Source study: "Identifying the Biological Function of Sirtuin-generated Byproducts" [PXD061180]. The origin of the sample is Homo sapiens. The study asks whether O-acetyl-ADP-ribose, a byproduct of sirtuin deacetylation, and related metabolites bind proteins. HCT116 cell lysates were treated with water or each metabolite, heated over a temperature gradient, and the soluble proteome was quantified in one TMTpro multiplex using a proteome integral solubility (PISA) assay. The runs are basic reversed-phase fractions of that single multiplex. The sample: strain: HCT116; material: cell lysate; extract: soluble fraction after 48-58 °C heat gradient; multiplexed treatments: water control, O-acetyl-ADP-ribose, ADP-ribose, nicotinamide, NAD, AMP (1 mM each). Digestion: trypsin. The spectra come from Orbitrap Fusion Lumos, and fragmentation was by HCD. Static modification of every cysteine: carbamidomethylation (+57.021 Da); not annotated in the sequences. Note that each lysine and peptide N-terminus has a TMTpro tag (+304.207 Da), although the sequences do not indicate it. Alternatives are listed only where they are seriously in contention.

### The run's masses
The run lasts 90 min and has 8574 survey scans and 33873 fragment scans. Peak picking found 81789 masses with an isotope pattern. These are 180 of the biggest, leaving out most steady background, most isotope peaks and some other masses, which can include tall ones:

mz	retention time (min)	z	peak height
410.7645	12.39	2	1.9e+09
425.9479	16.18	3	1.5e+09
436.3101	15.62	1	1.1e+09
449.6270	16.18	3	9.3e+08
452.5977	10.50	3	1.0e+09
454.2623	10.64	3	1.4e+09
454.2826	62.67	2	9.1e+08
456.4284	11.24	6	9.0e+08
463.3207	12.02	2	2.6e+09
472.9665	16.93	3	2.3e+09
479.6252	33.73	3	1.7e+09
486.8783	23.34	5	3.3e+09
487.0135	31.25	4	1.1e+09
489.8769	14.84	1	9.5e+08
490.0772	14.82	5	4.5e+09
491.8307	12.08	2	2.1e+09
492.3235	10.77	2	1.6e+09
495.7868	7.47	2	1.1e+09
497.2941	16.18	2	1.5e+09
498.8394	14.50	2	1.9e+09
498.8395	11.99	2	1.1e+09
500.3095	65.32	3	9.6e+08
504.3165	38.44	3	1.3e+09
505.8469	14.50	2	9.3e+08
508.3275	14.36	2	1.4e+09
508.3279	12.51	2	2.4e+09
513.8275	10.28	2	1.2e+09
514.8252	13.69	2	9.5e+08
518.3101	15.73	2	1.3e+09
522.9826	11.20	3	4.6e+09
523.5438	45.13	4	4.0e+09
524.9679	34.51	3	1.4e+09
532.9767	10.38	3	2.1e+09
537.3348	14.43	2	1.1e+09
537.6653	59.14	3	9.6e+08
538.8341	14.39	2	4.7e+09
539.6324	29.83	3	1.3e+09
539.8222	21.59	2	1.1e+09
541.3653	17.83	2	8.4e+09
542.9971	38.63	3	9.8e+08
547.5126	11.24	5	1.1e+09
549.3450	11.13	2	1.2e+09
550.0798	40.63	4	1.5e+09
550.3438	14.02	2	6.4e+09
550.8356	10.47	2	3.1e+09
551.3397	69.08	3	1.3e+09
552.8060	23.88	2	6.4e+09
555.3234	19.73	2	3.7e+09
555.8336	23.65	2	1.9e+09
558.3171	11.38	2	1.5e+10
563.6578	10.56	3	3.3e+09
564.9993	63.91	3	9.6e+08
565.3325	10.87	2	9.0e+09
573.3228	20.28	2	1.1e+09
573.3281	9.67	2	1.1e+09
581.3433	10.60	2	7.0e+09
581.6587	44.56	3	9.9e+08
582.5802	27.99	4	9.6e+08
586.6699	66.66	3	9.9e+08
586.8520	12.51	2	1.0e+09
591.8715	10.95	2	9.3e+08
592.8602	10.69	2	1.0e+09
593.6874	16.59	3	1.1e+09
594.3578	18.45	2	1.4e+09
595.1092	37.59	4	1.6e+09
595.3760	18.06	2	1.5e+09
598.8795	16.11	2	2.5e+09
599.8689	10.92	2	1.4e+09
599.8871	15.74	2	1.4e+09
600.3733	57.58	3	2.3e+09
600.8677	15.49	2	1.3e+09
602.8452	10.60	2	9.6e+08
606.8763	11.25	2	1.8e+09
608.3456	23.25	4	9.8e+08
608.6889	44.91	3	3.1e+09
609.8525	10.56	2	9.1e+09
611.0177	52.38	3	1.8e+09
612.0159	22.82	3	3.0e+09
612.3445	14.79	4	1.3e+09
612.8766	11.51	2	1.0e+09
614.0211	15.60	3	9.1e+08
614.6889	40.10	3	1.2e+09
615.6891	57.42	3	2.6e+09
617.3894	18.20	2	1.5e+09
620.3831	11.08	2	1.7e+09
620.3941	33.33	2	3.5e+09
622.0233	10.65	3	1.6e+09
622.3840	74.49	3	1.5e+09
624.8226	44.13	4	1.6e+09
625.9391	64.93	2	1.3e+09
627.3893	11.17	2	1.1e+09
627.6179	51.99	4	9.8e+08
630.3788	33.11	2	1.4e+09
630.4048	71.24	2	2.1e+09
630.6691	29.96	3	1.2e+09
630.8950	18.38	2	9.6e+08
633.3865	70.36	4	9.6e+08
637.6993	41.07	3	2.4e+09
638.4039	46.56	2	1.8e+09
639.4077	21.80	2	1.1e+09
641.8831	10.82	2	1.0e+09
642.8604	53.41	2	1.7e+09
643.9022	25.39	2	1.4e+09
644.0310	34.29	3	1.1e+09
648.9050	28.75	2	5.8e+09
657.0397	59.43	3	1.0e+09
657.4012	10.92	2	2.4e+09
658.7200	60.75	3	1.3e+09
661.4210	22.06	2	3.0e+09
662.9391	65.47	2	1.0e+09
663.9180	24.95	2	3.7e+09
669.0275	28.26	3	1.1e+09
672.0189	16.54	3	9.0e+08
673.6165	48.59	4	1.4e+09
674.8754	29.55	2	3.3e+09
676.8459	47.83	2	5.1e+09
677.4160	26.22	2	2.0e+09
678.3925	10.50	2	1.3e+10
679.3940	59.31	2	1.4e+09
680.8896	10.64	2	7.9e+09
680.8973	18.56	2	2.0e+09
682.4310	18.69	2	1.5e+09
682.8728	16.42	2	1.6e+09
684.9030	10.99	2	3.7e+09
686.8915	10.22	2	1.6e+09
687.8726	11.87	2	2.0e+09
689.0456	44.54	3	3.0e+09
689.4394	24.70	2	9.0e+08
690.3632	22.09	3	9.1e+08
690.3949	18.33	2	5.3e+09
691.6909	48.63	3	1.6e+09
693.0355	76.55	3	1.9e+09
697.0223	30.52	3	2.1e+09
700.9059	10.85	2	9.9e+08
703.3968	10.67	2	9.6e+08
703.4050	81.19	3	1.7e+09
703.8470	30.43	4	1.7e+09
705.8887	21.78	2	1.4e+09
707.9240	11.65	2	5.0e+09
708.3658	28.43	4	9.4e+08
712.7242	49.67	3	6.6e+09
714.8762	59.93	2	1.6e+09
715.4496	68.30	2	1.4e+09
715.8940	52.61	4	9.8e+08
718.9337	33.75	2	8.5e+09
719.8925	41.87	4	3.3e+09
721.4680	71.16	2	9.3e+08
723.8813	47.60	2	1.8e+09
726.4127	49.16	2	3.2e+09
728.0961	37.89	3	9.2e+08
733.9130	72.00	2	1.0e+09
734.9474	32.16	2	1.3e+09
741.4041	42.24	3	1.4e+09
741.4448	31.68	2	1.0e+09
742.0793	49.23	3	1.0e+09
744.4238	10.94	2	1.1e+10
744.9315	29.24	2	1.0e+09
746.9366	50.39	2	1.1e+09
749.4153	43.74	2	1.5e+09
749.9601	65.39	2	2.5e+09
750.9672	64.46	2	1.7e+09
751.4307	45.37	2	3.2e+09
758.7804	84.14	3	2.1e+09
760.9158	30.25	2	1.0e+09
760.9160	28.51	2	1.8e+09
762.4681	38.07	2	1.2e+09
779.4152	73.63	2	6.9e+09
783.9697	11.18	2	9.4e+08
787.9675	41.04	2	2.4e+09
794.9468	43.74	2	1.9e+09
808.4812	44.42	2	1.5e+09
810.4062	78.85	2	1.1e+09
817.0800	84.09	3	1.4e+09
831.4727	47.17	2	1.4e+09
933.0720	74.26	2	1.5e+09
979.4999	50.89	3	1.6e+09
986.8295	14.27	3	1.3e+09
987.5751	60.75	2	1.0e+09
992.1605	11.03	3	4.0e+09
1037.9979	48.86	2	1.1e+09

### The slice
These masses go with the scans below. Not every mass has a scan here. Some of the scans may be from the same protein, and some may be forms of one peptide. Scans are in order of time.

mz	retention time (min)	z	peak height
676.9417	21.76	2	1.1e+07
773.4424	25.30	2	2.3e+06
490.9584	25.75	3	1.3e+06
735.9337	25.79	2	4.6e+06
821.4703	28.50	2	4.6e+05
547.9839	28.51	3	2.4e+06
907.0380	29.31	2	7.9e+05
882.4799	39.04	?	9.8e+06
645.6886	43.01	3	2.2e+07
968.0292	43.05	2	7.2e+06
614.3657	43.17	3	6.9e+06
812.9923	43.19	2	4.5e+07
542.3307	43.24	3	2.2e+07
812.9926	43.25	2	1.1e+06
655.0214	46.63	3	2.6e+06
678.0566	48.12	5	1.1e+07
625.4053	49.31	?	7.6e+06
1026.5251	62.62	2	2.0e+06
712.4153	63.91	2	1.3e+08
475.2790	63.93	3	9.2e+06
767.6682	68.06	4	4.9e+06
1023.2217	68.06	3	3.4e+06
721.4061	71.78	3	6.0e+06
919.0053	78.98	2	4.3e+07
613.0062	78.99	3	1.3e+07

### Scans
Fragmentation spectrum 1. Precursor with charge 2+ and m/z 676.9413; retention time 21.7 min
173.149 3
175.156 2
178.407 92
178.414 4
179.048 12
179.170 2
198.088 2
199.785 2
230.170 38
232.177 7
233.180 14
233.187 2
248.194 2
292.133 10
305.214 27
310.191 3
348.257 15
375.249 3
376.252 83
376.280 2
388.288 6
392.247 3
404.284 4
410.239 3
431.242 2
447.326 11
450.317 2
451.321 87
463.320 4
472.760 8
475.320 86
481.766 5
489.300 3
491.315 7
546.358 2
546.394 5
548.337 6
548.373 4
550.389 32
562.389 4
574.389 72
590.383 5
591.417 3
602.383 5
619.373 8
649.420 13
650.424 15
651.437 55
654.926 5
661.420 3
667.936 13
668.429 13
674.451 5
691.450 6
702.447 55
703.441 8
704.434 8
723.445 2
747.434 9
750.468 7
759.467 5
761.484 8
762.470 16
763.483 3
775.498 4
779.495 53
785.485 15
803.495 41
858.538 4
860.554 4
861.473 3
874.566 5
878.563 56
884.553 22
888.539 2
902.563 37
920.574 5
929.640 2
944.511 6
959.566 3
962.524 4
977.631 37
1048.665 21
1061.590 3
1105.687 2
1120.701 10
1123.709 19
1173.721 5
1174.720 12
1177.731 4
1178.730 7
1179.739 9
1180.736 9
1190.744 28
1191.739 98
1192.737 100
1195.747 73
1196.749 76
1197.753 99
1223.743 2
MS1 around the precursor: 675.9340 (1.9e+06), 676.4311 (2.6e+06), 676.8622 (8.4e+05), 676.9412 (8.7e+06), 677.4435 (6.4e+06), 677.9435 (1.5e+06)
Interpretation: AVVQTVK - high, 99%
Interpreted peaks: 451.321 [y1], 475.320 [b2], 376.252 [b1], 574.389 [b3], 878.563 [y5], 702.447 [b4], 651.437 [y3], 779.495 [y4], 803.495 [b5], 977.631 [y6], 902.563 [b6], 550.389 [y2], 305.214 [cleaved tag], 884.553 [b6-H2O], 762.470 [y4-NH3], 785.485 [b5-H2O], 348.257 [a1], 667.936 [parent-H2O++], 668.429 [parent-NH3++], 447.326 [a2], 761.484 [y4-H2O], 674.451 [a4], 546.394 [a3], 874.566 [a6], 775.498 [a5], 860.554 [y5-H2O]

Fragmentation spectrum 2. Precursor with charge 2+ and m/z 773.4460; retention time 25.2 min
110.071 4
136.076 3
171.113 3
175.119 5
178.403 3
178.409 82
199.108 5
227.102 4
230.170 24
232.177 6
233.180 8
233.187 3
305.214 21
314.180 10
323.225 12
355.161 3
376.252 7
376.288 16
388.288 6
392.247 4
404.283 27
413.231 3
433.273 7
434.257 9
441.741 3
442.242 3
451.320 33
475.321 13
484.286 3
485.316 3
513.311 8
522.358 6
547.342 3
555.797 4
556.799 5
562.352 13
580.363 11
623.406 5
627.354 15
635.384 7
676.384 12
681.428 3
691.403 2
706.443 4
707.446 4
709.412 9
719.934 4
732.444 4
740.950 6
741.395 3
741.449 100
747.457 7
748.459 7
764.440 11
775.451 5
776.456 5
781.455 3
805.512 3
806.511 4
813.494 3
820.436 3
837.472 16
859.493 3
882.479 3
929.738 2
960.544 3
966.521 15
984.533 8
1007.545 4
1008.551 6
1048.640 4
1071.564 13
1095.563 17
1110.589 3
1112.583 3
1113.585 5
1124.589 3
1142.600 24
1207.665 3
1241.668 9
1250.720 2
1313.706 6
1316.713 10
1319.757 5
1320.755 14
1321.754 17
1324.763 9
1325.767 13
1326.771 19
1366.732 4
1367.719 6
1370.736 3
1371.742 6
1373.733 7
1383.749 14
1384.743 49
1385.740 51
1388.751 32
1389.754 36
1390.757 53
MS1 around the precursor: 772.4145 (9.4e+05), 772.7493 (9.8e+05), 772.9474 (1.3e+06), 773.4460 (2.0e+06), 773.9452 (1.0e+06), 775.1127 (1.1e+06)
Interpretation: VASFQEEK - high, 99%
Interpreted peaks: 451.320 [y1], 404.283 [b1], 1142.600 [y7], 305.214 [cleaved tag], 1095.563 [b7], 837.472 [b5], 376.288 [a1], 966.521 [b6], 1071.564 [y6], 475.321 [b2], 562.352 [b3], 764.440 [parent-H2O++], 580.363 [y2], 984.533 [y5], 1124.589 [y7-H2O], 691.403 [b4-H2O]

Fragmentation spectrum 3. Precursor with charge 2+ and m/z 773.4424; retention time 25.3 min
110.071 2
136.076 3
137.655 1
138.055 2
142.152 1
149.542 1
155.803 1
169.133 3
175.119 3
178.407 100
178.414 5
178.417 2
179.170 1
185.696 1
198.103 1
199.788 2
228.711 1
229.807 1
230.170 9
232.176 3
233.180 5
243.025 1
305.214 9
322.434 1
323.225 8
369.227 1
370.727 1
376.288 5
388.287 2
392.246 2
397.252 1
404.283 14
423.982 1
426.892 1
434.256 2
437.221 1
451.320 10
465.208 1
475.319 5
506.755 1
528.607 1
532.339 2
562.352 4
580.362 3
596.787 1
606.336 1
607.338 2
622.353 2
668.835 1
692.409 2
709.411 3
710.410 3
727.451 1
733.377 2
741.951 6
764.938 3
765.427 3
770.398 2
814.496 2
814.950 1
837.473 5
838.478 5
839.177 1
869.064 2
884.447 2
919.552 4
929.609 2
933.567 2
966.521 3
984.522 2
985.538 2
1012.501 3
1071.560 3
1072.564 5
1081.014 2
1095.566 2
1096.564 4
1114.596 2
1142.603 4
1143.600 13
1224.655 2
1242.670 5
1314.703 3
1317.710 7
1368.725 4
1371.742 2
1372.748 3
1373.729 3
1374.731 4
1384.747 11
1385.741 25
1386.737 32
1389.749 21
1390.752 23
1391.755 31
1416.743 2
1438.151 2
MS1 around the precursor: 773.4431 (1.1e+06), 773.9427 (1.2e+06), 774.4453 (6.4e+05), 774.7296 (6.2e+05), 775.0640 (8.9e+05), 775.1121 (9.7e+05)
The same precursor as scan 2 and at about the same time. Shared peaks include scan 2's b5, b6, b7, y1, y2, y5, y6 and y7.
Interpretation: VASFQEEK - fairly high, 85%
Interpreted peaks: 404.283 [b1], 451.320 [y1], 305.214 [cleaved tag], 475.319 [b2], 376.288 [a1], 837.473 [b5], 562.352 [b3], 1142.603 [y7], 1071.560 [y6], 580.362 [y2], 966.521 [b6], 1095.566 [b7], 984.522 [y5]

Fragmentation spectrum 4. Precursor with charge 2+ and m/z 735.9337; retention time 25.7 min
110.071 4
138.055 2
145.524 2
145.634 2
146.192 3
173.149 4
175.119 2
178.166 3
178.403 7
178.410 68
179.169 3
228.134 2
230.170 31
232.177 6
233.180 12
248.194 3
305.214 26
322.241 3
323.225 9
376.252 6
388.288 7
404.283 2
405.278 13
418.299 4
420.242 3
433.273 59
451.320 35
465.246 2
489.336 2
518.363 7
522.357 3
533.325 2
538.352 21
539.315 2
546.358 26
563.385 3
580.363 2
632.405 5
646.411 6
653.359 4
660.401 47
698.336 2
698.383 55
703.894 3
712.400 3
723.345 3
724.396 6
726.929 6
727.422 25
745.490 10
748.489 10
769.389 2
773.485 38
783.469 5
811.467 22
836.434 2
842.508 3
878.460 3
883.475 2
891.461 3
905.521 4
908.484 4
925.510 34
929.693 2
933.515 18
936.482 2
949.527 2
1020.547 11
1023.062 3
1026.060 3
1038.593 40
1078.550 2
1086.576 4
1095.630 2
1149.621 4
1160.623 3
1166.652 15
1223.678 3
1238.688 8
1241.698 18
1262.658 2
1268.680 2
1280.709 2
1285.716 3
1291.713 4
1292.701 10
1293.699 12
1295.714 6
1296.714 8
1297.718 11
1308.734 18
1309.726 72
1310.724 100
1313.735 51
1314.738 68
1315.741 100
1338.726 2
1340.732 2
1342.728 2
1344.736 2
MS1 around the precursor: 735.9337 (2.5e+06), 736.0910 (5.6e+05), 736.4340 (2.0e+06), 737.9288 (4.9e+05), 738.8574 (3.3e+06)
Interpretation: QLNICSK - high, 99%
Interpreted peaks: 433.273 [b1], 698.383 [y3], 660.401 [b3], 1038.593 [y6], 773.485 [b4], 451.320 [y1], 925.510 [y5], 546.358 [b2], 305.214 [cleaved tag], 727.422 [parent-NH3++], 811.467 [y4], 538.352 [y2], 933.515 [b5], 405.278 [a1], 1020.547 [b6], 745.490 [a4], 518.363 [a2], 726.929 [parent-H2O++], 632.405 [a3], 905.521 [a5], 908.484 [y5-NH3]

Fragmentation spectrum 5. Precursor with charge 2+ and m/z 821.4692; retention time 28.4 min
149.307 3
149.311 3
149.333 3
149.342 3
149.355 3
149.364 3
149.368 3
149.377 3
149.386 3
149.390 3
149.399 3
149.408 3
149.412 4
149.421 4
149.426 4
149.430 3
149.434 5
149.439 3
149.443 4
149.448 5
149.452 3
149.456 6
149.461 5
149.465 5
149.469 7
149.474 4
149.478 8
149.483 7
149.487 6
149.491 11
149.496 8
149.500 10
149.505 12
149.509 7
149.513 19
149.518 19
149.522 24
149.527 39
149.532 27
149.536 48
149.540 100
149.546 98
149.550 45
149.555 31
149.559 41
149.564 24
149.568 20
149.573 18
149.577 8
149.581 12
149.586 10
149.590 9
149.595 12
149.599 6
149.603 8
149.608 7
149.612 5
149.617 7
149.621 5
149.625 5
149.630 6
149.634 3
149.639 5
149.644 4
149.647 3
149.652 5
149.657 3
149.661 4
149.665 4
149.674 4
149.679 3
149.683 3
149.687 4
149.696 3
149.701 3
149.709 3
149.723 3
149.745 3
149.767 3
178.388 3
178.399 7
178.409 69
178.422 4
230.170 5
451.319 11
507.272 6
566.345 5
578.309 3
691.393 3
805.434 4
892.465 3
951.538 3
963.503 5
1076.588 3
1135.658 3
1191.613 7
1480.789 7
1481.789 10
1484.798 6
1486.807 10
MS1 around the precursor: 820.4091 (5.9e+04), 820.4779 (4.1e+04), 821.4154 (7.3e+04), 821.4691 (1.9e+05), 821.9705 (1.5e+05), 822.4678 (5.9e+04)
Interpretation: SDALNSAIDK - fairly high, 90%
Interpreted peaks: 451.319 [y1], 1191.613 [b9], 507.272 [b2], 963.503 [b7], 566.345 [y2], 805.434 [b5], 1076.588 [b8], 1135.658 [y8], 892.465 [b6], 951.538 [y6], 691.393 [b4], 578.309 [b3]

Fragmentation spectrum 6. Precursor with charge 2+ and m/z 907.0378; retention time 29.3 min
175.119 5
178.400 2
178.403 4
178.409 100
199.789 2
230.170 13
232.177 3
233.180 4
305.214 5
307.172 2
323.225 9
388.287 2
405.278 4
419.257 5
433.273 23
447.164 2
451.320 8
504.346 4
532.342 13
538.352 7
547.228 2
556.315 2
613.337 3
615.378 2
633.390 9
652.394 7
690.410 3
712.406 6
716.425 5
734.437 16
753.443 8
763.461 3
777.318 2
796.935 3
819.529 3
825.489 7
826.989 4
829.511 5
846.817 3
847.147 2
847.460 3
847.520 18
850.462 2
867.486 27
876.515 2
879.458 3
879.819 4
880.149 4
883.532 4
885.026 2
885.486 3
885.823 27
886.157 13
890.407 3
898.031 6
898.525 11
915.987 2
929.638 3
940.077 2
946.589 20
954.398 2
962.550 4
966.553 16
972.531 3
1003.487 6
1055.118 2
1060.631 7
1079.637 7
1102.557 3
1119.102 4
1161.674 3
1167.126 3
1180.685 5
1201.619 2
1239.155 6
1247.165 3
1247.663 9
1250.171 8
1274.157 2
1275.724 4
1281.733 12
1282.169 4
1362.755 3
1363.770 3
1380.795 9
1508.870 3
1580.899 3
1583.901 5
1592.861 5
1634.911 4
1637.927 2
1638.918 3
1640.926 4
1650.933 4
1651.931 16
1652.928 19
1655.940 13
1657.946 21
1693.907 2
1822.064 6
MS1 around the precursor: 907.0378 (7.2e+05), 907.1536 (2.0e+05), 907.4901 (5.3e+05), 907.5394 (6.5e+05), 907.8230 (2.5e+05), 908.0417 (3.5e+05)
Interpretation: QVTTLVNTNSK - high, 99%
Interpreted peaks: 867.486 [y5], 433.273 [b1], 946.589 [b6], 847.520 [b5], 734.437 [b4], 966.553 [y6], 532.342 [b2], 1281.733 [y9], 898.525 [parent-NH3++], 633.390 [b3], 1380.795 [y10], 753.443 [y4], 451.320 [y1], 652.394 [y3], 1079.637 [y7], 538.352 [y2], 1060.631 [b7], 898.031 [parent-H2O++], 305.214 [cleaved tag], 1180.685 [y8], 829.511 [b5-H2O], 716.425 [b4-H2O], 504.346 [a2], 1275.724 [b9], 405.278 [a1], 1161.674 [b8], 1363.770 [y10-NH3], 819.529 [a5], 1362.755 [b10], 850.462 [y5-NH3], 615.378 [b3-H2O]

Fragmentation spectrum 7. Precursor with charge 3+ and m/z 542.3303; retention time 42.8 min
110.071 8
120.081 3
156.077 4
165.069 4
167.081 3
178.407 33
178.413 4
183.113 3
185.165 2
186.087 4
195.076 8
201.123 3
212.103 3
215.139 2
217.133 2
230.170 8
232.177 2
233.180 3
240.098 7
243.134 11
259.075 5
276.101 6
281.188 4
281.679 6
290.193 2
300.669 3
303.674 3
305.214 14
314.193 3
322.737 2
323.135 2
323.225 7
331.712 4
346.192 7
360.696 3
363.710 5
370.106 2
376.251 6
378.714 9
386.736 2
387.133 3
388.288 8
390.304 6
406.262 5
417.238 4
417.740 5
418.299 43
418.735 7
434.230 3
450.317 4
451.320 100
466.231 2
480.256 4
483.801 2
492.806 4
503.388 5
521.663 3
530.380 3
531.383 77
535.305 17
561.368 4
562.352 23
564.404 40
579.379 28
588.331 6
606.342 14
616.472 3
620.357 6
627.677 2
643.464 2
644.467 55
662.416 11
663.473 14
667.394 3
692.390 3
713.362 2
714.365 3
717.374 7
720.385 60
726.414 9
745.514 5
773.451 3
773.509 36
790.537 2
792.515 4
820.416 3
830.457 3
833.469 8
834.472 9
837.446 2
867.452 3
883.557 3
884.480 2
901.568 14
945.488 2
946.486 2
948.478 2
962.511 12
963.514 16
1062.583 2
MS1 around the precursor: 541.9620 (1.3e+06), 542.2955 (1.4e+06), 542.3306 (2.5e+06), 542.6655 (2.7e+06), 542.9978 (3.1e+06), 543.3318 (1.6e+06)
Interpretation: TEANLEVLK - high, 99%
Interpreted peaks: 451.320 [y1], 720.385 [b4], 564.404 [y2], 535.305 [b2], 663.473 [y3], 305.214 [cleaved tag], 606.342 [b3], 962.511 [b6], 834.472 [b5 iso1], 833.469 [b5], 588.331 [b3-H2O], 406.262 [b1], 792.515 [y4], 692.390 [a4], 946.486 [b6-NH3 iso1], 945.488 [b6-NH3]

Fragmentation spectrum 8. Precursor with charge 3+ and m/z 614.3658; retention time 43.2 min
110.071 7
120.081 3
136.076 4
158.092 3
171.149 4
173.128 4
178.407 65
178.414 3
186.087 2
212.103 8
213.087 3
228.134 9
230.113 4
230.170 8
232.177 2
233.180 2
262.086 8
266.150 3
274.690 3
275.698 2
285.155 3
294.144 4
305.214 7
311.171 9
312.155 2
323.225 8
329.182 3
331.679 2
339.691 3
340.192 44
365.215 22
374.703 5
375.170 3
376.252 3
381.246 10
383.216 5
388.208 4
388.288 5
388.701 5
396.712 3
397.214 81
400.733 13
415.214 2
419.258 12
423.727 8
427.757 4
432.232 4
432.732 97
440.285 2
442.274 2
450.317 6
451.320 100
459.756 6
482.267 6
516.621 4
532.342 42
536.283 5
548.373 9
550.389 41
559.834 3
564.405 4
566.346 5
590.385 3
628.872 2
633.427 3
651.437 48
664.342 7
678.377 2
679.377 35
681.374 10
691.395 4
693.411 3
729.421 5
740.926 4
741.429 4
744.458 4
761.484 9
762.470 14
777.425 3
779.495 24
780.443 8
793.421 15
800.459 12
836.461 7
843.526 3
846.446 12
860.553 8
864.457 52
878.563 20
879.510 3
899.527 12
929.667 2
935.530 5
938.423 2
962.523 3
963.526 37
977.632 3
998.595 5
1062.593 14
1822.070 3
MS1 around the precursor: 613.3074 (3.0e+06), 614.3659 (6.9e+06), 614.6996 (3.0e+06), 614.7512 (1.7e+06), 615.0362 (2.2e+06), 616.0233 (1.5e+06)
Relative to scan 1, the neutral mass is about 488.21 Da heavier. Shared peaks include scan 1's y1, y2, y3, y4, y5 and y6. Shifted by that mass: that scan's b1 to 864.457 (b5 here), b2 to 963.526 (b6 here), b3 to 1062.593 (b7 here).
Interpretation: NLM[Oxidation]NAVVQTVK - high, 99%
Interpreted peaks: 451.320 [y1], 864.457 [b5], 651.437 [y3], 532.342 [b2], 550.389 [y2], 963.526 [b6], 679.377 [b3], 779.495 [y4], 878.563 [y5], 793.421 [b4], 762.470 [y4-NH3], 1062.593 [b7], 899.527 [b6-CH4SO], 800.459 [b5-CH4SO], 419.258 [b1], 846.446 [b5-H2O], 381.246 [y4-H2O++], 761.484 [y4-H2O], 311.171 [int(VQT-H2O)], 228.134 [int(VQ)], 212.103 [int(QT-H2O)], 860.553 [y5-H2O], 262.086 [int(M[Oxidation]N)], 305.214 [cleaved tag], 836.461 [a5], 998.595 [b7-CH4SO], 729.421 [b4-CH4SO], 935.530 [a6], 230.113 [int(QT)], 158.092 [int(NA-CO)], 329.182 [int(VQT)], 633.427 [y3-H2O], 977.632 [y6], 285.155 [int(NAV)], 375.170 [int(LM[Oxidation]N)], 275.698 [y2++], 186.087 [int(NA)]

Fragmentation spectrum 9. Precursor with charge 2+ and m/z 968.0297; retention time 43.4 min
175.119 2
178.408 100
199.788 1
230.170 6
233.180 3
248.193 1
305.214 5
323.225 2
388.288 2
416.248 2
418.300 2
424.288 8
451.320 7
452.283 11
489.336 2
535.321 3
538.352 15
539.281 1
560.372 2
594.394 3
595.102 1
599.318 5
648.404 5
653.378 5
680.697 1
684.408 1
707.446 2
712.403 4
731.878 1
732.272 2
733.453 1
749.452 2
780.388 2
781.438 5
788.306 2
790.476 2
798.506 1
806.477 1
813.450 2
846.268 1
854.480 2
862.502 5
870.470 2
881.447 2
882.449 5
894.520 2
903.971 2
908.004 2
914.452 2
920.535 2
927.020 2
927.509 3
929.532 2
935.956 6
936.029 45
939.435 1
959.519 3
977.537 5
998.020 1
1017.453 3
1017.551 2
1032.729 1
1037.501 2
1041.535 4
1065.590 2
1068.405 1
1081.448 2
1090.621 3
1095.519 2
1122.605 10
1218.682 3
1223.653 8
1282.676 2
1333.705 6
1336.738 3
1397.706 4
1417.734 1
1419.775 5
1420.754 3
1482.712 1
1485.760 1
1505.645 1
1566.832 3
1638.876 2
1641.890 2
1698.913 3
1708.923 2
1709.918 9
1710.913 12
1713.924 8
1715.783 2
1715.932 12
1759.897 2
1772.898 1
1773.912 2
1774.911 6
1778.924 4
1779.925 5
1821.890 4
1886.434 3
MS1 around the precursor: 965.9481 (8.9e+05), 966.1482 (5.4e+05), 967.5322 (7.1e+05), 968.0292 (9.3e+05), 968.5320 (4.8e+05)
Interpretation: FM[Oxidation]ITGGNLQDSK - high, 99%
Interpreted peaks: 936.029 [parent-CH4SO++], 538.352 [y2], 452.283 [b1], 1122.605 [y8], 424.288 [a1], 1223.653 [y9], 451.320 [y1], 1333.705 [b10-CH4SO], 648.404 [b3-CH4SO], 1419.775 [y11-CH4SO], 653.378 [y3], 781.438 [y4], 305.214 [cleaved tag], 599.318 [b2], 977.537 [b7-CH4SO], 1397.706 [b10], 712.403 [b3], 1041.535 [b7], 1218.682 [b9-CH4SO], 535.321 [b2-CH4SO], 1090.621 [b8-CH4SO], 1336.738 [y10], 959.519 [parent-NH3++], 1065.590 [y7], 894.520 [y5], 1282.676 [b9], 813.450 [b4], 870.470 [b5], 749.452 [b4-CH4SO], 684.408 [a3], 806.477 [b5-CH4SO]

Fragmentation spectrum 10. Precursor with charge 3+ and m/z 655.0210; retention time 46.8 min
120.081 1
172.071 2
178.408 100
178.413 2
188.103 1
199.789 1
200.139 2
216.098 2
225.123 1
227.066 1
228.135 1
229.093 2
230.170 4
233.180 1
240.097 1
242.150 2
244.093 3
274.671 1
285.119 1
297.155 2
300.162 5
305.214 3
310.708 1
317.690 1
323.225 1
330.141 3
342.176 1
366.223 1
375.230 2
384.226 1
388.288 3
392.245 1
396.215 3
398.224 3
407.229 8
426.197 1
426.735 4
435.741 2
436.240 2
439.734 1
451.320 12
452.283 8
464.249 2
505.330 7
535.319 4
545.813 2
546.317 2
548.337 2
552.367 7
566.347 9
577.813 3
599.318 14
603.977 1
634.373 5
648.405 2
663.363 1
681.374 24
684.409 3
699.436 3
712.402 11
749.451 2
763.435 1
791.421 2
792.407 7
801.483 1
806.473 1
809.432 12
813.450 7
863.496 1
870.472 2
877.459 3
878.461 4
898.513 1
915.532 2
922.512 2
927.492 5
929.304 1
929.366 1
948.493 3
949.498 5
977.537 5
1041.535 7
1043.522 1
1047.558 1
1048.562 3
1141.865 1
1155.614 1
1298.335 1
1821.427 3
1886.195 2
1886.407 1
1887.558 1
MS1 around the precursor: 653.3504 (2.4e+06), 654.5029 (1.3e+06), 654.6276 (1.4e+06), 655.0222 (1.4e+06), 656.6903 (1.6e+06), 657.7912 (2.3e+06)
Relative to scan 9, this peptide measures about 28.00 Da heavier. The peaks in common include that scan's b1, b2, b3, b4, b5, b7 and y1. Shifted by that mass: that scan's y2 to 566.347, y3 to 681.374, y4 to 809.432, y5 to 922.512.
Interpretation: FM[Oxidation]ITGGNLQDS[Formyl]K - fairly high, 90%
Interpreted peaks: 681.374 [y3], 599.318 [b2], 809.432 [y4], 451.320 [y1], 712.402 [b3], 566.347 [y2], 452.283 [b1], 1041.535 [b7], 813.450 [b4], 792.407 [y4-NH3], 977.537 [b7-CH4SO], 927.492 [b6], 535.319 [b2-CH4SO], 330.141 [int(TGGN)], 305.214 [cleaved tag], 684.409 [a3], 396.215 [y4-H2O++], 870.472 [b5], 229.093 [int(GGN)], 548.337 [y2-H2O], 648.405 [b3-CH4SO], 791.421 [y4-H2O], 922.512 [y5], 749.451 [b4-CH4SO], 216.098 [int(TGG)], 806.473 [b5-CH4SO], 342.176 [int(GGNL)], 663.363 [y3-H2O], 120.081 [imm(F)], 274.671 [y2-H2O++], 863.496 [b6-CH4SO]

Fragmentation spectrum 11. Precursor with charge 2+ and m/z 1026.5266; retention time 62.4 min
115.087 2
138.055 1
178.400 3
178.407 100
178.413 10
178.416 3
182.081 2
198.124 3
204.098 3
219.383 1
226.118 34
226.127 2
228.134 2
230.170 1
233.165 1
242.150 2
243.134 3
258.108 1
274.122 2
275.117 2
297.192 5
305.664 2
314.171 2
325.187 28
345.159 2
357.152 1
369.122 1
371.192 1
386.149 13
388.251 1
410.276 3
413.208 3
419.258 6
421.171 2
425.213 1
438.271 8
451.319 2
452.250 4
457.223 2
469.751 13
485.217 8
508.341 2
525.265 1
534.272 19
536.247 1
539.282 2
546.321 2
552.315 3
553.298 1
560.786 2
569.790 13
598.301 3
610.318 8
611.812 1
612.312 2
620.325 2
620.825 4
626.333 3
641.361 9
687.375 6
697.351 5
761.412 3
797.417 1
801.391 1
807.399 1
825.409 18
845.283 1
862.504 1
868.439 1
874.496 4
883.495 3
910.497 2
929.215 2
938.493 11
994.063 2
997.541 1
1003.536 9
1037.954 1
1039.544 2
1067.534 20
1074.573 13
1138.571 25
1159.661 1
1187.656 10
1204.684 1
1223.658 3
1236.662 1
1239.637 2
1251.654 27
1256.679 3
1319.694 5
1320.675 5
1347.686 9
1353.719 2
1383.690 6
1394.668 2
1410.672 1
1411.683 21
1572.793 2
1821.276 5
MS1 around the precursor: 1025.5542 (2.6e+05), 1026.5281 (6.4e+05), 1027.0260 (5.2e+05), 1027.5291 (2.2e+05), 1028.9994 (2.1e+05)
Interpretation: M[Oxidation]SASQLEALCPQVINA - high, 99%
Interpreted peaks: 325.187 [int(PQV)], 1251.654 [b9], 1138.571 [b8], 1411.683 [b10], 1067.534 [b7], 825.409 [b5], 386.149 [int(CPQ)], 1074.573 [b8-CH4SO], 938.493 [b6], 1187.656 [b9-CH4SO], 1003.536 [b7-CH4SO], 641.361 [y6], 1347.686 [b10-CH4SO], 610.318 [b3], 438.271 [int(PQVI)], 485.217 [int(CPQV)], 1383.690 [a10], 697.351 [b4], 874.496 [b6-CH4SO], 452.250 [b1], 761.412 [b5-CH4SO], 1223.658 [a9], 204.098 [y2], 552.315 [int(PQVIN)], 539.282 [b2], 314.171 [int(LEA)], 1394.668 [b10-NH3], 345.159 [int(ALC)], 1039.544 [a7], 546.321 [b3-CH4SO], 1572.793 [b12-CH4SO], 910.497 [a6], 801.391 [y7], 807.399 [b5-H2O], 371.192 [int(QLE)], 797.417 [a5]

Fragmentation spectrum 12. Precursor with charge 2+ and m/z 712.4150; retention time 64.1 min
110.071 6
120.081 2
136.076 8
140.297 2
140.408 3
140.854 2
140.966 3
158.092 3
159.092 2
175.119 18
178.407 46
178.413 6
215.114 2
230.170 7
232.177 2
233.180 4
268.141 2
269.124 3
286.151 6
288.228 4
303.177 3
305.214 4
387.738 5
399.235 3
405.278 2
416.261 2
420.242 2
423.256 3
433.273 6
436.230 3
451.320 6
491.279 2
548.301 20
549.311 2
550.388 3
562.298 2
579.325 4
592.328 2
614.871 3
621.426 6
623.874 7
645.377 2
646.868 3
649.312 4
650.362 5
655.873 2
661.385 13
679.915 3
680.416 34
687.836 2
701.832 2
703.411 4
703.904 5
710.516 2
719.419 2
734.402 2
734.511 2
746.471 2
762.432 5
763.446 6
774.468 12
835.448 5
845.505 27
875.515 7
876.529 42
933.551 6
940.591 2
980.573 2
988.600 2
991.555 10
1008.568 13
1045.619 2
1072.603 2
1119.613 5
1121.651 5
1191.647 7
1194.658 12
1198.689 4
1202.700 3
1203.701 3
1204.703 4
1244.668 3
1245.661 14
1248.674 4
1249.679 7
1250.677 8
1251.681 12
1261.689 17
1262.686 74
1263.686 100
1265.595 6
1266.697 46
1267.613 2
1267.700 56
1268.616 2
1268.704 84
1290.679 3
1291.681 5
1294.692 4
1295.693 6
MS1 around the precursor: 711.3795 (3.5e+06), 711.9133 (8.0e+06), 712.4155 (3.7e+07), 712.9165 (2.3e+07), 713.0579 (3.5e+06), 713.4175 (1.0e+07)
Interpretation: QDLLAYLQR - high, 99%
Interpreted peaks: 876.529 [y7], 845.505 [b5], 548.301 [b2], 175.119 [y1], 661.385 [b3], 1008.568 [b6], 774.468 [b4], 991.555 [y8], 136.076 [imm(Y)], 286.151 [y2-NH3], 433.273 [b1], 763.446 [y6], 1121.651 [b7], 650.362 [y5], 703.904 [parent-NH3++], 703.411 [parent-H2O++], 579.325 [y4], 305.214 [cleaved tag], 158.092 [y1-NH3], 399.235 [y3-NH3], 303.177 [y2], 416.261 [y3], 980.573 [a6], 562.298 [y4-NH3], 405.278 [a1], 746.471 [a4]
Further peaks fit a co-eluting peptide: SLTNDWEDHLAVK [z=3] - 451.320 [y1], 550.388 [y2], 621.426 [y3], 734.511 [y4], 835.448 [b5], 1265.595 [b8]

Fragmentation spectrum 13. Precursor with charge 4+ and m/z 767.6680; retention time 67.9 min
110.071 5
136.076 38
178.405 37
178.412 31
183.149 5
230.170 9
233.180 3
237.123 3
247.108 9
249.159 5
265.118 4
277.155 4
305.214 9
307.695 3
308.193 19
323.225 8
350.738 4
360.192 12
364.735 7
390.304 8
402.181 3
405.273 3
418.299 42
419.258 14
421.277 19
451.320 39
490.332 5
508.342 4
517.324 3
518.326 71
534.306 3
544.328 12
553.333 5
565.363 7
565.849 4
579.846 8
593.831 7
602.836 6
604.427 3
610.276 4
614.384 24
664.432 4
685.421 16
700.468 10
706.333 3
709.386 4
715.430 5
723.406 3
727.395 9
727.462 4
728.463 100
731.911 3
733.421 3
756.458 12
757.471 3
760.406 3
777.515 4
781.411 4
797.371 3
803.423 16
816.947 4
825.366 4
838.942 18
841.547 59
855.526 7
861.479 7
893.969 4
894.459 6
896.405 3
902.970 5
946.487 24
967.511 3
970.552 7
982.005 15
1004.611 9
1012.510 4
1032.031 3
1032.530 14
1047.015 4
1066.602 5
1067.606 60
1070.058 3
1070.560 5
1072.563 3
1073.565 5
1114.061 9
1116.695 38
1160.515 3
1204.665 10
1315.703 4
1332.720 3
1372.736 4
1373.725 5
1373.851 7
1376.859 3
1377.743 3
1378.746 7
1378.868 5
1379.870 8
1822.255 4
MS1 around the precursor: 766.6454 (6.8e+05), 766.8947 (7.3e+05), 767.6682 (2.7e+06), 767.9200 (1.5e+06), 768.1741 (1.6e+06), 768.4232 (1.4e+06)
Interpretation: NVPILYTASQACLQHPDVAAYK - high, 99%
Interpreted peaks: 728.463 [b4], 518.326 [b2], 1067.606 [y7], 841.547 [b5], 451.320 [y1], 136.076 [imm(Y)], 946.487 [y14++], 614.384 [y2], 838.942 [y12++], 685.421 [y3], 803.423 [y11++], 982.005 [y15++], 1032.530 [y16++], 419.258 [b1], 756.458 [y4], 700.468 [a4], 1204.665 [y8], 1004.611 [b6], 305.214 [cleaved tag], 247.108 [int(YT-H2O)], 1114.061 [y17++], 593.831 [y8-H2O++], 970.552 [y6], 855.526 [y5], 894.459 [y13-NH3++], 602.836 [y8++], 902.970 [y13++], 490.332 [a2], 249.159 [int(LY-CO)], 110.071 [imm(H)], 265.118 [int(YT)], 1315.703 [y9-NH3], 277.155 [int(LY)], 893.969 [y13-H2O++], 534.306 [y7++], 237.123 [int(YT-CO)], 723.406 [y10++], 307.695 [y2++], 402.181 [int(CLQ)], 1332.720 [y9]

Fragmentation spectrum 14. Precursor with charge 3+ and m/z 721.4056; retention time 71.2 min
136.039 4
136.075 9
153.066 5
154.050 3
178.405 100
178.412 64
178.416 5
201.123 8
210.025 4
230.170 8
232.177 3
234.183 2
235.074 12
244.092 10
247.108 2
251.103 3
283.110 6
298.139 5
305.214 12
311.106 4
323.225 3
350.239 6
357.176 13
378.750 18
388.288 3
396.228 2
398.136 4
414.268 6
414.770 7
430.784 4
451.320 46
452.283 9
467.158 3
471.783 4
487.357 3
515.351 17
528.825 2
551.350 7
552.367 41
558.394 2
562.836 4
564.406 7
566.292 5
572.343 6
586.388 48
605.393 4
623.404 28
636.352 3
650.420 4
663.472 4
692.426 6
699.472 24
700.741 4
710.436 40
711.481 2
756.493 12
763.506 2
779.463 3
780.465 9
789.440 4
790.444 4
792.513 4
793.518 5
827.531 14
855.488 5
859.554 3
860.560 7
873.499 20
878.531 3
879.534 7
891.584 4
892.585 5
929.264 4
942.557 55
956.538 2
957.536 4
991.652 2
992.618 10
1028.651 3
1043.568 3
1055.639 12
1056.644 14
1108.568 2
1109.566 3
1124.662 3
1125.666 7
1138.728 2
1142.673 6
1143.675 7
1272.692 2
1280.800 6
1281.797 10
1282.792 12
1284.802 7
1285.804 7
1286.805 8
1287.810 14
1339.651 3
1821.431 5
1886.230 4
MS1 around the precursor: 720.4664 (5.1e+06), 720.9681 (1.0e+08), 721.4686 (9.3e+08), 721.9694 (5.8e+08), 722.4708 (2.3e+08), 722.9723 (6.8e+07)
Interpretation: PLALGADISM[Oxidation]YSATK - high, 99%
Interpreted peaks: 942.557 [b7], 586.388 [b3], 451.320 [y1], 552.367 [y2], 710.436 [y4], 623.404 [y3], 699.472 [b4], 873.499 [y5], 515.351 [b2], 827.531 [b6], 1056.644 [b8 iso1], 357.176 [int(LGAD)], 1055.639 [b8], 756.493 [b5], 305.214 [cleaved tag], 244.092 [int(GAD)], 136.075 [imm(Y)], 1143.675 [b9 iso1], 692.426 [y4-H2O], 1142.673 [b9], 855.488 [y5-H2O], 605.393 [y3-H2O], 398.136 [int(SM[Oxidation]Y)], 1124.662 [b9-H2O], 1043.568 [y7-CH4SO], 487.357 [a2], 956.538 [y6-CH4SO], 558.394 [a3]

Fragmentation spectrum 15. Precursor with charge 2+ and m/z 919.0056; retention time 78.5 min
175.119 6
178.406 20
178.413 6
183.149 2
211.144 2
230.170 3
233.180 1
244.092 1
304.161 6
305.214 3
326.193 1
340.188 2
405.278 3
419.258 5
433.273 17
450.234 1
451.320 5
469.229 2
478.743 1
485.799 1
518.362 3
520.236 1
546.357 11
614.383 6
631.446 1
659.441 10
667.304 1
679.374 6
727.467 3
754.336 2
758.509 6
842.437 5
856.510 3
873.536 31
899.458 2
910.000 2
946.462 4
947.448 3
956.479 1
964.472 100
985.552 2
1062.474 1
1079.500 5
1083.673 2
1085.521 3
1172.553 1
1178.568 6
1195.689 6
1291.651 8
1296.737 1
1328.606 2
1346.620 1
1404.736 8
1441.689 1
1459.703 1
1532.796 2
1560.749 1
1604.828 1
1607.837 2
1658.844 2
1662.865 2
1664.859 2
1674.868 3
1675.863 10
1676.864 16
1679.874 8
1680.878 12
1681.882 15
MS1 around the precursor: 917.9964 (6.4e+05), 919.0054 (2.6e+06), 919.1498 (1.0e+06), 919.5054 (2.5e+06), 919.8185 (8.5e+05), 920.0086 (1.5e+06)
Interpretation: QIIVDPLSFSEER - high, 99%
Interpreted peaks: 964.472 [y8], 873.536 [b5], 433.273 [b1], 546.357 [b2], 659.441 [b3], 1404.736 [y12], 1291.651 [y11], 304.161 [y2], 175.119 [y1], 758.509 [b4], 1178.568 [y10], 1079.500 [y9], 946.462 [y8-H2O], 405.278 [a1], 947.448 [y8-NH3], 305.214 [cleaved tag], 856.510 [b5-NH3], 518.362 [a2], 183.149 [int(PL-CO)], 1083.673 [b7], 211.144 [int(PL)], 910.000 [parent-H2O++], 754.336 [y6], 631.446 [a3], 1062.474 [y9-NH3], 520.236 [y4], 667.304 [y5]

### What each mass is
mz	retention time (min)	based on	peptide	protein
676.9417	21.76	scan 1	AVVQTVK	CTNNA1 (or a close relative)
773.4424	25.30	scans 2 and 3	VASFQEEK	CTNNA1
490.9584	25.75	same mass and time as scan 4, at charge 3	QLNICSK	CTNNA1 (or a close relative)
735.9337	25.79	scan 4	QLNICSK	CTNNA1 (or a close relative)
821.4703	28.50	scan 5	SDALNSAIDK	CTNNA1
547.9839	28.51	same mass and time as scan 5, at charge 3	SDALNSAIDK	CTNNA1
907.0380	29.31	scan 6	QVTTLVNTNSK	CTNNA1
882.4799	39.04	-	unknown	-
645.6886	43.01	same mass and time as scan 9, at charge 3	FM[Oxidation]ITGGNLQDSK	TATDN1
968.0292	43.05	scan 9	FM[Oxidation]ITGGNLQDSK	TATDN1
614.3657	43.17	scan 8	NLM[Oxidation]NAVVQTVK	CTNNA1 (or a close relative)
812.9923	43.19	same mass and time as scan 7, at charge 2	TEANLEVLK	TATDN1
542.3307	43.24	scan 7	TEANLEVLK	TATDN1
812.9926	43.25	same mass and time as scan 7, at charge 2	TEANLEVLK	TATDN1
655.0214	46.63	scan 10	FM[Oxidation]ITGGNLQDS[Formyl]K	TATDN1
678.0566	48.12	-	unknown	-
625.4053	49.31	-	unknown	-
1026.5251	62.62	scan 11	M[Oxidation]SASQLEALCPQVINA	CTNNA1
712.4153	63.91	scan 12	QDLLAYLQR	CTNNA1 (or a close relative)
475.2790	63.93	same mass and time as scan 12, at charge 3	QDLLAYLQR	CTNNA1 (or a close relative)
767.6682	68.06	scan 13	NVPILYTASQACLQHPDVAAYK	CTNNA1
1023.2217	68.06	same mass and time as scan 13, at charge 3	NVPILYTASQACLQHPDVAAYK	CTNNA1
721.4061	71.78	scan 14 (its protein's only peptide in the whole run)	PLALGADISM[Oxidation]YSATK	CTH (rests on one peptide)
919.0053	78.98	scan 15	QIIVDPLSFSEER	CTNNA1
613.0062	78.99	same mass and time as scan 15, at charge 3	QIIVDPLSFSEER	CTNNA1

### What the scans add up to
- Scans 1, 2, 3, 4, 5, 6, 8, 11, 12, 13 and 15: 10 peptides of Catenin alpha-1 (CTNNA1, P35221). These scans cover residues 35-45, 217-238, 288-300, 361-370, 452-467, 688-695, 774-782, 789-795 and 824-834 of its 906 residues. 4 of the peptides could also come from a close relative.
- Scans 7, 9 and 10: 2 peptides of Deoxyribonuclease TATDN1 (TATDN1, Q6P1N9). These scans cover residues 47-58 and 202-210 of its 297 residues.